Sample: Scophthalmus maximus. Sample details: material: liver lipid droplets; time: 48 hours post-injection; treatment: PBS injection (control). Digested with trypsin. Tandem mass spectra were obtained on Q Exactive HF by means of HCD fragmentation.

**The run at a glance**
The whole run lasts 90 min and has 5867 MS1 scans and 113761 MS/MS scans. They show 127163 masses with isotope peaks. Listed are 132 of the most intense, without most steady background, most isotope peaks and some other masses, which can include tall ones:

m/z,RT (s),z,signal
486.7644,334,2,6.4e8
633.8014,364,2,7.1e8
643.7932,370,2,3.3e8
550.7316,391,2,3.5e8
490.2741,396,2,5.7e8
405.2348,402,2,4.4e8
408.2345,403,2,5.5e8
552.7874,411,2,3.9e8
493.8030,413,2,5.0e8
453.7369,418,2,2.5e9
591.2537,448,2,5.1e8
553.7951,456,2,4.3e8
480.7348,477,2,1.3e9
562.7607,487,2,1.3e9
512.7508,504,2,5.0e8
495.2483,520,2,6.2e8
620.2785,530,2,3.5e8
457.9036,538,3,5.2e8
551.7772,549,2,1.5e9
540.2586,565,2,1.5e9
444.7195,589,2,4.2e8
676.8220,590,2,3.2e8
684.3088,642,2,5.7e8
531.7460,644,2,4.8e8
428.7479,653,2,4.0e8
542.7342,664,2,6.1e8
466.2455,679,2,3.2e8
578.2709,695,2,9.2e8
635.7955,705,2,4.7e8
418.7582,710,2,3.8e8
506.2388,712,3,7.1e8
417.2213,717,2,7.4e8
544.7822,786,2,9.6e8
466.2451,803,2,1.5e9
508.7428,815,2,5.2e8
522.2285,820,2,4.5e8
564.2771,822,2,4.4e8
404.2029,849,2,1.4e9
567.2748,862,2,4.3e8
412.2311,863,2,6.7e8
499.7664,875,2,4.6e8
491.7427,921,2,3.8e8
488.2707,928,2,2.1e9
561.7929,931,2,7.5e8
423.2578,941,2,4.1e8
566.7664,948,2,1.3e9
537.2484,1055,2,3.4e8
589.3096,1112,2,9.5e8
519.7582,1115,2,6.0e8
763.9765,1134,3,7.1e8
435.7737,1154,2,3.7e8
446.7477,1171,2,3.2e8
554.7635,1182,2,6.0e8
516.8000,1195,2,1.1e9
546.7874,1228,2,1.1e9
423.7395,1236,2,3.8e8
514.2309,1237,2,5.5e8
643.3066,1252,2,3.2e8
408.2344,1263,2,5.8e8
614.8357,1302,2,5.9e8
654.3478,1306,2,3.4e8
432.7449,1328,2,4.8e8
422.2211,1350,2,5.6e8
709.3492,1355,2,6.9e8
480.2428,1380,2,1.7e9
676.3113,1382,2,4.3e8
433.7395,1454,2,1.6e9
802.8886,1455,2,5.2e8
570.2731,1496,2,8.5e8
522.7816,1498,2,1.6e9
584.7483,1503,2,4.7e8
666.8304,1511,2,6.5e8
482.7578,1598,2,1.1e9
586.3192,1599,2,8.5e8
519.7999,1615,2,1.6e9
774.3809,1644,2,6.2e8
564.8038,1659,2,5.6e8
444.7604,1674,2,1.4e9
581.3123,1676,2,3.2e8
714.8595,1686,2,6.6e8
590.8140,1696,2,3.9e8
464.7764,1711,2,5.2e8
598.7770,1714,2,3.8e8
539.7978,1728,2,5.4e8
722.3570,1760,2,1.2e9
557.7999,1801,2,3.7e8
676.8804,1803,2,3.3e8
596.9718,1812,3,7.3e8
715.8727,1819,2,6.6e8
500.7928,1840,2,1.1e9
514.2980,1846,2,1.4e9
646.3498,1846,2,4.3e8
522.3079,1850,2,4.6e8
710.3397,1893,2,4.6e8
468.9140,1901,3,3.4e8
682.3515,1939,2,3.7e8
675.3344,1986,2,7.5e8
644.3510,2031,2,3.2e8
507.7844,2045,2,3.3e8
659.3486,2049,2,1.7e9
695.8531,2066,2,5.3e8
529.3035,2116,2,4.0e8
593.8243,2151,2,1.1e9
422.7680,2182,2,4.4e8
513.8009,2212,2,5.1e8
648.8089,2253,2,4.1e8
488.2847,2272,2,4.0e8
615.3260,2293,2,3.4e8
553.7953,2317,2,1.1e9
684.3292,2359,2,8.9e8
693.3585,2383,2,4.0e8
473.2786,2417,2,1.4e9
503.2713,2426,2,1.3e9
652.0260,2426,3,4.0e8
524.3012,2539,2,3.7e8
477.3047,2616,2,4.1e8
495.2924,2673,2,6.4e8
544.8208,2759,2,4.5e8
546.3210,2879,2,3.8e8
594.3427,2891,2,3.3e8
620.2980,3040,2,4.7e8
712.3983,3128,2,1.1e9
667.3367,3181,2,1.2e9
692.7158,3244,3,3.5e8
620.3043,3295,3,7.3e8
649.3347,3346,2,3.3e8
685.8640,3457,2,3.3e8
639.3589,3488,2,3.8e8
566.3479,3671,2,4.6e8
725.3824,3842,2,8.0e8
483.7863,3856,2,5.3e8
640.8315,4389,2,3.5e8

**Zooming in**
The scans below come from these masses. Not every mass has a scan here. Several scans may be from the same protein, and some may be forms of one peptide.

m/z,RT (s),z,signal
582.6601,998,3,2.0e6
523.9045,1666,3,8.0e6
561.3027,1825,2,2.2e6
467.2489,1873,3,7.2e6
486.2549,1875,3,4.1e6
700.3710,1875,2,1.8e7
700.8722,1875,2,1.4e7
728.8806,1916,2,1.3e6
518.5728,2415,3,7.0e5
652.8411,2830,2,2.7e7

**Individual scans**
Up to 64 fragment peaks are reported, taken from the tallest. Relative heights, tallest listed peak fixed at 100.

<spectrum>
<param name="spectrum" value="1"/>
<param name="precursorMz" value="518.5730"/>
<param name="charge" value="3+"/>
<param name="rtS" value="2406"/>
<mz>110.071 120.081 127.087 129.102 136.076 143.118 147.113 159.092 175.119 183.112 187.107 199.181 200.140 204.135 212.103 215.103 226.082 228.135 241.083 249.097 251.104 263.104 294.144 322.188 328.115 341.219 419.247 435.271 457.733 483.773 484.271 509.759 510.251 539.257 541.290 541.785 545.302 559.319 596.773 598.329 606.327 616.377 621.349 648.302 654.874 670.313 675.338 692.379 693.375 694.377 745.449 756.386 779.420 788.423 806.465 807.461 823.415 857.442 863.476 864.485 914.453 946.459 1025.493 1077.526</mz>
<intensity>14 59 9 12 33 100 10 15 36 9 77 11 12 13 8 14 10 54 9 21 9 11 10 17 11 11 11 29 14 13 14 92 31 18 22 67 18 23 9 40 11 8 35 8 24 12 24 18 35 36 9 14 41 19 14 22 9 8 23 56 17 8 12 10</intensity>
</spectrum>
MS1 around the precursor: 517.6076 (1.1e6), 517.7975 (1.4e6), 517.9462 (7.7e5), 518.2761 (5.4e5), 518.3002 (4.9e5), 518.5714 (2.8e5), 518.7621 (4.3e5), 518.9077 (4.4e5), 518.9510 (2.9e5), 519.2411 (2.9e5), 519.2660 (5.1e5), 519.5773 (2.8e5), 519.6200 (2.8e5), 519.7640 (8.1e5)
Marked peaks: 175.119 y1 | 756.386 y6 | 857.442 y7 | 914.453 y8 | 457.733 y8^2 | 1077.526 y9 | 539.257 y9^2 | 596.773 y10^2 | 670.313 y11^2 | 215.103 b2 | 187.107 a2 | 110.071 immonium H | 120.081 immonium F | 136.076 immonium Y
Shortlist: {"DVFDYGTMDHVVR": "near certain, 99%"}

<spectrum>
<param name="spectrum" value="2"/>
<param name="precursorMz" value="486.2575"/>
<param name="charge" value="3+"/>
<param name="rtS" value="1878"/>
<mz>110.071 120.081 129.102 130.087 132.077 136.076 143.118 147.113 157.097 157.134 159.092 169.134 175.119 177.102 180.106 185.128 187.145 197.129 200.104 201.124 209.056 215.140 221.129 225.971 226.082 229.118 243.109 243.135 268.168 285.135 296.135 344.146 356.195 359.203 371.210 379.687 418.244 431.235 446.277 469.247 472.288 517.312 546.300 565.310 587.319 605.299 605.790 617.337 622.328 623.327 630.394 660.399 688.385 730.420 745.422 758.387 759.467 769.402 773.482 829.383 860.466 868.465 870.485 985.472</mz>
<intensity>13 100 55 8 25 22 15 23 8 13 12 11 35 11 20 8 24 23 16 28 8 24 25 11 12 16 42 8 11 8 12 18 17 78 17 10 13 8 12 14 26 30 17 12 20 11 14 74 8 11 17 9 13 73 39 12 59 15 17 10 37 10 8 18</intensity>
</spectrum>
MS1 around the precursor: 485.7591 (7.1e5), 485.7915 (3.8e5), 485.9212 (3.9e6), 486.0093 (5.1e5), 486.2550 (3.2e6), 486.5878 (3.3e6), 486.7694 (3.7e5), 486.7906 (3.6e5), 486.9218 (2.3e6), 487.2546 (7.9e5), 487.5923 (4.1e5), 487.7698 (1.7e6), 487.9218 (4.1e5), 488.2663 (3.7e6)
Marked peaks: 175.119 y1 | 359.203 y3 | 180.106 y3^2 | 472.288 y4 | 587.319 y5 | 157.097 b2 | 565.310 b5 | 622.328 b6 | 769.402 b7 | 985.472 b9 | 129.102 a2 | 110.071 immonium H | 120.081 immonium F
Shortlist: {"GVTH[Carbamidomethyl]IGFTDLPSR": "toss-up, 60%"}

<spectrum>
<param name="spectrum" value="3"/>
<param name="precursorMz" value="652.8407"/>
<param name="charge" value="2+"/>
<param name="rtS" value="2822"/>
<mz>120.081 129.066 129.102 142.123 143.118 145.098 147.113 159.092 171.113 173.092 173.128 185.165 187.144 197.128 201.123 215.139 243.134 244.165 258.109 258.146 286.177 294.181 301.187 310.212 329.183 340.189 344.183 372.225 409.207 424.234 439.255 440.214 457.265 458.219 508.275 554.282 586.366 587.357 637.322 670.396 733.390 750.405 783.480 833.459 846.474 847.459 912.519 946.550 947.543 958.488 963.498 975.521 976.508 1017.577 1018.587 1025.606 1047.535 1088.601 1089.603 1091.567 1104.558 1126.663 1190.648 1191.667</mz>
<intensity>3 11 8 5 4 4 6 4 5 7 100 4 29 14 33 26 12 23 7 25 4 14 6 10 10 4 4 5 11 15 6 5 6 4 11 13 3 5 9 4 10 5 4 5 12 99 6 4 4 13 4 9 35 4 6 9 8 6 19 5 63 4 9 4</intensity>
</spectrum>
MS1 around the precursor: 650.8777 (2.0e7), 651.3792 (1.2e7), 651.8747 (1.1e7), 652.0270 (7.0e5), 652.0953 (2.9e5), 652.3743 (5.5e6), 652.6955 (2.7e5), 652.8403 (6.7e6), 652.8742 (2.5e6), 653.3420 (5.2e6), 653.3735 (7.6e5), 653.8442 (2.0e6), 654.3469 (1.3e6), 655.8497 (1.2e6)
Marked peaks: 147.113 y1 | 294.181 y2 | 409.207 y3 | 508.275 y4 | 637.322 y5 | 750.405 y6 | 847.459 y7 | 424.234 y7^2 | 976.508 y8 | 1047.535 y9 | 1104.558 y10 | 201.123 b2 | 258.146 b3 | 329.183 b4 | 458.219 b5 | 129.102 y1-18 | 733.390 y6-17 | 958.488 y8-18 | 440.214 b5-18 | 173.128 a2 | 301.187 a4 | 129.066 int GA | 143.118 int LG-28 | 171.113 int LG | 243.134 int LE | 258.109 int GAE | 340.189 int EPL | 439.255 int PLEV | 554.282 int PLEVD | 120.081 immonium F
Shortlist: {"SLGAEPLEVDFK": "near certain, 99%"}
Likely also present: ITLEIM[Oxidation]TLQPK [z=2] - 215.139 b2 | 244.165 y2 | 372.225 y3 | 457.265 b4 | 846.474 y7 | 975.521 y8 | 1088.601 y9

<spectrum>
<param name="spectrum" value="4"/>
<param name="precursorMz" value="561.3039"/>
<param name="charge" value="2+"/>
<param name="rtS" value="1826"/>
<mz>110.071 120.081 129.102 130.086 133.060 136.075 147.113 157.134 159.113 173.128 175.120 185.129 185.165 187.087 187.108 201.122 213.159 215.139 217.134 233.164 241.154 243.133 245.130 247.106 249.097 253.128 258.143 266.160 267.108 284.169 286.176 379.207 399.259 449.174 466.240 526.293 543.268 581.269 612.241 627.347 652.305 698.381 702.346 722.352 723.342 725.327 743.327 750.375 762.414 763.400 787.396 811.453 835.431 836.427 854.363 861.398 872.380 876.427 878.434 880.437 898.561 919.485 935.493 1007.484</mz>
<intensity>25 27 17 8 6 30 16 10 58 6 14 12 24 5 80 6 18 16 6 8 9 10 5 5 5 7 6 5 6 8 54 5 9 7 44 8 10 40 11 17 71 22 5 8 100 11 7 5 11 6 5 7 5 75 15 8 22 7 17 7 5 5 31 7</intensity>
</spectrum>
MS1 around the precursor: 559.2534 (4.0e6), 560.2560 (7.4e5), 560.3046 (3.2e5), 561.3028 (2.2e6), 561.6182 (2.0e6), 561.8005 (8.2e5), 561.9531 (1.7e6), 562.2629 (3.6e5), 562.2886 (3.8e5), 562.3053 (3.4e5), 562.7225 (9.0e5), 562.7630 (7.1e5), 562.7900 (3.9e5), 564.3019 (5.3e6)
Marked peaks: 175.120 y1 | 379.207 y3 | 466.240 y4 | 581.269 y5 | 652.305 y6 | 723.342 y7 | 836.427 y8 | 935.493 y9 | 187.108 b2 | 286.176 b3 | 399.259 b4 | 159.113 a2 | 157.134 int LA-28 | 185.129 int LA | 185.165 int VL-28 | 213.159 int VL | 120.081 immonium F
Shortlist: {"SVVLAAN[Deamidated]SFGR": "near certain, 99%"}

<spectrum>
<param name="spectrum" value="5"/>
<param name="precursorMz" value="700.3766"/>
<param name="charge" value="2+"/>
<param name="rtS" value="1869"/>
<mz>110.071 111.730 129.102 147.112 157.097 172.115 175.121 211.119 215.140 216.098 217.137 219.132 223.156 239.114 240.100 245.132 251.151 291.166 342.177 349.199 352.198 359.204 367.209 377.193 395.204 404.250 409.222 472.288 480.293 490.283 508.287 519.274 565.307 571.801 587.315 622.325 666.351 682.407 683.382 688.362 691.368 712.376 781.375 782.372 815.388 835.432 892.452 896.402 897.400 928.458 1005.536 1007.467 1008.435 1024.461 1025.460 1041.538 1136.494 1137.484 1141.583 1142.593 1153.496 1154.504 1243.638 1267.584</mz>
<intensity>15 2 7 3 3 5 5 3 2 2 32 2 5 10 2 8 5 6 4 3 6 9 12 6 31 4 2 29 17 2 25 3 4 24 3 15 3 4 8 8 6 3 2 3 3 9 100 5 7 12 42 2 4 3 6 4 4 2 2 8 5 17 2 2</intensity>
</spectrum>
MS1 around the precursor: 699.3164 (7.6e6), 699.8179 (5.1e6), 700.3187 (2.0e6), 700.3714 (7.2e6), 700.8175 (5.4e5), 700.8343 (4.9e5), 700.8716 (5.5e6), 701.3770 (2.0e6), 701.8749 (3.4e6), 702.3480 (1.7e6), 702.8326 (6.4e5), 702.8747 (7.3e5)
Marked peaks: 175.121 y1 | 359.204 y3 | 472.288 y4 | 587.315 y5 | 688.362 y6 | 835.432 y7 | 892.452 y8 | 1005.536 y9 | 1142.593 y10 | 571.801 y10^2 | 1243.638 y11 | 622.325 y11^2 | 157.097 b2 | 395.204 b4 | 508.287 b5 | 565.307 b6 | 712.376 b7 | 928.458 b9 | 1041.538 b10 | 342.177 y3-17 | 377.193 b4-18 | 129.102 a2 | 367.209 a4 | 480.293 a5 | 691.368 p-18^2 | 211.119 int TH-28 | 223.156 int HI-28 | 239.114 int TH | 251.151 int HI | 352.198 int THI | 409.222 int THIG | 110.071 immonium H
Shortlist: {"GVTHIGFTDLPSR": "very likely, 90%"}
Likely also present: MIEQDDFDIGSK [z=2] - 147.112 y1 | 245.132 b2 | 291.166 y3 | 404.250 y4 | 519.274 y5 | 781.375 y7 | 896.402 y8 | 1024.461 y9 | 1153.496 y10

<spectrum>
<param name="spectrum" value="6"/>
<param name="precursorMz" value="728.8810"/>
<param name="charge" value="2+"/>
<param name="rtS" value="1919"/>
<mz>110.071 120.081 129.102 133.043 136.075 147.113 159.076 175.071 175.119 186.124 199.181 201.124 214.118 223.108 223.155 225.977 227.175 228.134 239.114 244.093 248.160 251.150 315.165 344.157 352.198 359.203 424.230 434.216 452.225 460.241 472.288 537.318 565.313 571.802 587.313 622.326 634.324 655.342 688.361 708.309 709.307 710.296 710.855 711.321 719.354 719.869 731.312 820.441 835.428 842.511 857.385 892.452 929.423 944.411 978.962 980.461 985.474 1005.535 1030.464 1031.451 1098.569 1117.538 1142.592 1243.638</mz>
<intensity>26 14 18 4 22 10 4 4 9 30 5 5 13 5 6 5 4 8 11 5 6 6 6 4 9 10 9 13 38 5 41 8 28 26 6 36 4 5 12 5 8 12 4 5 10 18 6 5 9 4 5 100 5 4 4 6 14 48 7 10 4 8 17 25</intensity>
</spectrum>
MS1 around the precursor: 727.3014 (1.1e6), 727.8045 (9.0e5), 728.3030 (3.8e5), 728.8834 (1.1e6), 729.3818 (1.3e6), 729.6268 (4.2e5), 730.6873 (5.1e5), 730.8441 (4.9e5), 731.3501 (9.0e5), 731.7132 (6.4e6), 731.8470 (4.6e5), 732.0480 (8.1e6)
Relative to scan 5, the neutral mass is about 57.01 Da heavier. Shared peaks include scan 5's y5, y6, y7, y8, y9, y10, y10^2 and y11. Moved by the same mass: that scan's b6 to 622.326, b9 to 985.474, b10 to 1098.569.
Marked peaks: 175.119 y1 | 359.203 y3 | 472.288 y4 | 587.313 y5 | 688.361 y6 | 835.428 y7 | 892.452 y8 | 1005.535 y9 | 1142.592 y10 | 571.802 y10^2 | 1243.638 y11 | 214.118 b2 | 315.165 b3 | 452.225 b4 | 565.313 b5 | 622.326 b6 | 985.474 b9 | 1098.569 b10 | 434.216 b4-18 | 186.124 a2 | 424.230 a4 | 537.318 a5 | 719.869 p-18^2 | 201.124 int VT | 223.155 int HI-28 | 239.114 int TH | 251.150 int HI | 352.198 int THI | 110.071 immonium H | 120.081 immonium F
Shortlist: {"[Carbamidomethyl]-GVTHIGFTDLPSR": "likely, 75%"}

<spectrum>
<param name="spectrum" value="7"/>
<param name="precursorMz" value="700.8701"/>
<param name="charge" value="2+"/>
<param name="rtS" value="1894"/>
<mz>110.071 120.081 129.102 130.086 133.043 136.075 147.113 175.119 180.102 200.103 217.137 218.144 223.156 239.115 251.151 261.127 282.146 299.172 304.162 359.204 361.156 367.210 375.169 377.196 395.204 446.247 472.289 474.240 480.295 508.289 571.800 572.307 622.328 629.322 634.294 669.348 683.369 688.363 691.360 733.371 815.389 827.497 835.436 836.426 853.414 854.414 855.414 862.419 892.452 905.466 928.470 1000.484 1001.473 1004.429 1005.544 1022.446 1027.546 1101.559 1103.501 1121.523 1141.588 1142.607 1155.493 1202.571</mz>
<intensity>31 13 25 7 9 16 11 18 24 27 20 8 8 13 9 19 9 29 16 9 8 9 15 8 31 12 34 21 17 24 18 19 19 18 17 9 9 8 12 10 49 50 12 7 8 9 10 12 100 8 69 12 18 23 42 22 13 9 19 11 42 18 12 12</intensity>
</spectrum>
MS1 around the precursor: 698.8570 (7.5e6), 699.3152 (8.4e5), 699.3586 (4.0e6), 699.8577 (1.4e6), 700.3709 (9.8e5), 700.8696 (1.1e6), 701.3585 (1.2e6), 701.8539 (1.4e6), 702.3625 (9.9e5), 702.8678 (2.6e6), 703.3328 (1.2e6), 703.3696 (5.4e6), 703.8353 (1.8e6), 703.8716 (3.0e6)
Marked peaks: 175.119 y1 | 359.204 y3 | 472.289 y4 | 688.363 y6 | 835.436 y7 | 892.452 y8 | 1005.544 y9 | 1142.607 y10 | 571.800 y10^2 | 622.328 y11^2 | 395.204 b4 | 508.289 b5 | 377.196 b4-18 | 129.102 a2 | 367.210 a4 | 480.295 a5 | 691.360 p-18^2 | 110.071 immonium H | 120.081 immonium F | 572.307 y10^2+i
Shortlist: {"GVTHIGFTDLPSR at M+1": "near certain, 99%"}

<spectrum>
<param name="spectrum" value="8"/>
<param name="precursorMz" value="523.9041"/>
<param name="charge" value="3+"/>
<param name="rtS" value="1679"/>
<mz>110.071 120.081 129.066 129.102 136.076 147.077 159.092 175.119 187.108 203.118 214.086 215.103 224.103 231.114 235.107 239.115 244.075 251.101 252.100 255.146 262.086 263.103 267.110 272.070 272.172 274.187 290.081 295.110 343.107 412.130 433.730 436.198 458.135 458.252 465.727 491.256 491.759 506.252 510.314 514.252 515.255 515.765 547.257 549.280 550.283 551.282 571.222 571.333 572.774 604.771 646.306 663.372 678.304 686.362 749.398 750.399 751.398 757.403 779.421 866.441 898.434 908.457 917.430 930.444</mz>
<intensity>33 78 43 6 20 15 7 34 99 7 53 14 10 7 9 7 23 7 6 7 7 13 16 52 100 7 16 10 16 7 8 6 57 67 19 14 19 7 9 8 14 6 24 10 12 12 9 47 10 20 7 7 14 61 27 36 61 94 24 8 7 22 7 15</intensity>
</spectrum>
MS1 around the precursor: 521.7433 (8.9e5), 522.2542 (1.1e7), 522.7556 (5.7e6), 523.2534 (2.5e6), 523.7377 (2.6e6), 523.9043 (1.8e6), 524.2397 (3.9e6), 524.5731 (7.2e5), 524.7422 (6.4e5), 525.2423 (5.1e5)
Relative to scan 1, this peptide measures about 15.99 Da heavier. Shared peaks include scan 1's b2 and y1. Shifted by that mass, divided by the ion's charge: scan 1's y8 to 930.444, y8^2 to 465.727, y9^2 to 547.257, y10^2 to 604.771, y11^2 to 678.304.
Marked peaks: 175.119 y1 | 274.187 y2 | 510.314 y4 | 930.444 y8 | 465.727 y8^2 | 547.257 y9^2 | 604.771 y10^2 | 678.304 y11^2 | 215.103 b2 | 866.441 y8-64 | 433.730 y8-64^2 | 515.255 y9-64^2 | 572.774 y10-64^2 | 646.306 y11-64^2 | 187.108 a2 | 110.071 immonium H | 120.081 immonium F | 136.076 immonium Y
Shortlist: {"DVFDYGTM[Oxidation]DHVVR": "near certain, 99%"}

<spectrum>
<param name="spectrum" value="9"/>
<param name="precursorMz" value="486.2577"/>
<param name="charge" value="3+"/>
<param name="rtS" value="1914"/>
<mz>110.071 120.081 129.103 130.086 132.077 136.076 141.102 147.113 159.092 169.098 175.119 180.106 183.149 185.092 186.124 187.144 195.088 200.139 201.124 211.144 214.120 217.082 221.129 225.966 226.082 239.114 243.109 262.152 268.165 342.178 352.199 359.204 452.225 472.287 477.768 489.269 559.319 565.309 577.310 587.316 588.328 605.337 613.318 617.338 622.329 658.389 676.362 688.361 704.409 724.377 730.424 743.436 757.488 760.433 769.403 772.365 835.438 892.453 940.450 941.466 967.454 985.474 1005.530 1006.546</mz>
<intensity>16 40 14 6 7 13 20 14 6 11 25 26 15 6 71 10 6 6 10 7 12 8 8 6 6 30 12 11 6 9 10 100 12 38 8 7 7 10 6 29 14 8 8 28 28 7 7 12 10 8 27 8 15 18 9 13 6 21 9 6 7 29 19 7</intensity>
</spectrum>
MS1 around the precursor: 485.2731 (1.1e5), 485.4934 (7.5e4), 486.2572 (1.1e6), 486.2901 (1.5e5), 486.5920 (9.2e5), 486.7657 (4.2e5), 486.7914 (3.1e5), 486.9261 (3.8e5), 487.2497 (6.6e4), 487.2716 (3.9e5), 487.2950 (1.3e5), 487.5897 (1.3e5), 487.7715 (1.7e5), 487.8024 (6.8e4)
Compared with scan 5, this peptide measures about 57.01 Da heavier. Shared peaks include that scan's y1, y3, y4, y5, y6, y7, y8 and y9. Shifted by that mass: scan 5's b4 to 452.225, b5 to 565.309, b6 to 622.329, b7 to 769.403, b9 to 985.474.
Marked peaks: 175.119 y1 | 262.152 y2 | 359.204 y3 | 180.106 y3^2 | 472.287 y4 | 587.316 y5 | 688.361 y6 | 835.438 y7 | 892.453 y8 | 1005.530 y9 | 214.120 b2 | 452.225 b4 | 565.309 b5 | 622.329 b6 | 769.403 b7 | 985.474 b9 | 342.178 y3-17 | 613.318 y11-18^2 | 967.454 b9-18 | 186.124 a2 | 183.149 int LP-28 | 185.092 int PS | 201.124 int VT | 211.144 int LP | 217.082 int TD | 239.114 int TH | 352.199 int THI | 110.071 immonium H | 120.081 immonium F
Shortlist: {"[Carbamidomethyl]-GVTHIGFTDLPSR": "likely, 65%", "GVTH[Carbamidomethyl]IGFTDLPSR": "long shot, 5%"}
Localization is not certain.

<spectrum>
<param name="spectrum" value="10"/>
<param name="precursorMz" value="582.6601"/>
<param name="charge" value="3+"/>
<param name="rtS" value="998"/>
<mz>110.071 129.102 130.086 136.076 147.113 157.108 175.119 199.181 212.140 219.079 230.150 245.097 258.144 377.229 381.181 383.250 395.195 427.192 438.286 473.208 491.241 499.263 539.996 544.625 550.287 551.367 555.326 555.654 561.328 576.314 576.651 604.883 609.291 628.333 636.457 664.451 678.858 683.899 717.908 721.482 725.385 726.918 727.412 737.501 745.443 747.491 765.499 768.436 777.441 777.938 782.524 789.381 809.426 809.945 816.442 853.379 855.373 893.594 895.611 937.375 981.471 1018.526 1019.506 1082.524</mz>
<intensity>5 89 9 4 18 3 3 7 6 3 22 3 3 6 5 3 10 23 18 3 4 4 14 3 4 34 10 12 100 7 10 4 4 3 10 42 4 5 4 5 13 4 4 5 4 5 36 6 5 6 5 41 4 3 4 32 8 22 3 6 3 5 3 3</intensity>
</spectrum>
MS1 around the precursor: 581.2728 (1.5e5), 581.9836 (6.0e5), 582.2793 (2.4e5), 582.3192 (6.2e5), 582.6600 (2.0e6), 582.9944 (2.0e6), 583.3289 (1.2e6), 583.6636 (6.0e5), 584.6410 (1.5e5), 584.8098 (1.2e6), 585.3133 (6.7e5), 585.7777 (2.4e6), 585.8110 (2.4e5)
Marked peaks: 147.113 y1 | 381.181 y3 | 609.291 y5 | 853.379 y7 | 427.192 y7^2 | 981.471 y8 | 491.241 y8^2 | 1082.524 y9 | 438.286 b4 | 551.367 b5 | 664.451 b6 | 765.499 b7 | 383.250 b7^2 | 893.594 b8 | 726.918 b13^2 | 129.102 y1-18 | 130.086 y1-17 | 230.150 y2-64 | 789.381 y7-64 | 395.195 y7-64^2 | 1018.526 y9-64 | 747.491 b7-18 | 717.908 b13-18^2 | 636.457 a6 | 737.501 a7 | 561.328 p-64^3 | 576.651 p-18^3 | 473.208 int PM[Oxidation]VE
Shortlist: {"RAPILITKPM[Oxidation]VESM[Oxidation]K": "near certain, 99%"}

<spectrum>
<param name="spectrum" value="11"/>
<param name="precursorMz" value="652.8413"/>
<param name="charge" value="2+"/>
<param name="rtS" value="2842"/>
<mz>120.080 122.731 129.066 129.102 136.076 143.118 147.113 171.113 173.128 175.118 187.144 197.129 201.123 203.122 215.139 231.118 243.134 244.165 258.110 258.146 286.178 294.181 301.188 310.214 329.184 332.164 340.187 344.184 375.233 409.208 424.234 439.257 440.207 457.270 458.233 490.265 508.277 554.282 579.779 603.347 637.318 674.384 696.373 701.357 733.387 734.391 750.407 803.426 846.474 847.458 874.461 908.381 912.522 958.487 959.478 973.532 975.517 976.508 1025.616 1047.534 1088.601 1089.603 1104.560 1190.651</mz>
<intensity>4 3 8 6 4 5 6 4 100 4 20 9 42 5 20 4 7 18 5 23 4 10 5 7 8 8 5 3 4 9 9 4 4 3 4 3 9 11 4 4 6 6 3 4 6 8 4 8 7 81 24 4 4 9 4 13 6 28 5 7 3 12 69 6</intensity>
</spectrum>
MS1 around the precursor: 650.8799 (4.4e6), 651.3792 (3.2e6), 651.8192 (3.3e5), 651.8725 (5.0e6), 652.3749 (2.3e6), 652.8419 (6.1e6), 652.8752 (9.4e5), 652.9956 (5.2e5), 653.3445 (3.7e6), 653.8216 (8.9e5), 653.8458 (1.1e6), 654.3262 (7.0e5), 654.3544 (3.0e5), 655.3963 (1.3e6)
The same precursor as scan 3 and at about the same time. The peaks in common include scan 3's y4, y5, y6, y7, y7^2, y8, y9 and y10.
Marked peaks: 147.113 y1 | 294.181 y2 | 409.208 y3 | 508.277 y4 | 637.318 y5 | 750.407 y6 | 847.458 y7 | 424.234 y7^2 | 976.508 y8 | 1047.534 y9 | 1104.560 y10 | 201.123 b2 | 258.146 b3 | 329.184 b4 | 458.233 b5 | 129.102 y1-18 | 490.265 y4-18 | 733.387 y6-17 | 958.487 y8-18 | 959.478 y8-17 | 440.207 b5-18 | 173.128 a2 | 301.188 a4 | 129.066 int GA | 143.118 int LG-28 | 171.113 int LG | 243.134 int LE | 258.110 int GAE | 340.187 int EPL | 439.257 int PLEV | 554.282 int PLEVD | 701.357 int PLEVDF | 120.080 immonium F
Shortlist: {"SLGAEPLEVDFK": "near certain, 99%"}
Likely also present: ITLEIM[Oxidation]TLQPK [z=2] - 215.139 b2 | 244.165 y2 | 457.270 b4 | 846.474 y7 | 975.517 y8 | 1088.601 y9

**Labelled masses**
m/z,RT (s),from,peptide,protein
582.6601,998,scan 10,RAPILITKPM[Oxidation]VESM[Oxidation]K,nnt
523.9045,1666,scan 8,DVFDYGTM[Oxidation]DHVVR,nnt
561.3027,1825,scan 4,SVVLAAN[Deamidated]SFGR,nnt
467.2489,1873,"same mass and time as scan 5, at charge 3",GVTHIGFTDLPSR,nnt
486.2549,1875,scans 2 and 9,[Carbamidomethyl]-GVTHIGFTDLPSR (uncertain),"nnt, if the peptide is right"
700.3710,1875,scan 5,GVTHIGFTDLPSR,nnt
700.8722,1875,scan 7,GVTHIGFTDLPSR at M+1,nnt
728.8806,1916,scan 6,[Carbamidomethyl]-GVTHIGFTDLPSR (uncertain),"nnt, if the peptide is right"
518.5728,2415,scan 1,DVFDYGTMDHVVR,nnt
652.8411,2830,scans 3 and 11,SLGAEPLEVDFK,nnt

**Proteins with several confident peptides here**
- Scans 1, 3, 4, 5, 7, 8, 10 and 11: 5 peptides of NAD(P) transhydrogenase, mitochondrial (nnt, A0A2U9CF93). These scans cover residues 204-214, 269-280, 325-339, 368-380 and 413-425 of its 1087 residues. Scans 2, 6 and 9 may belong here too.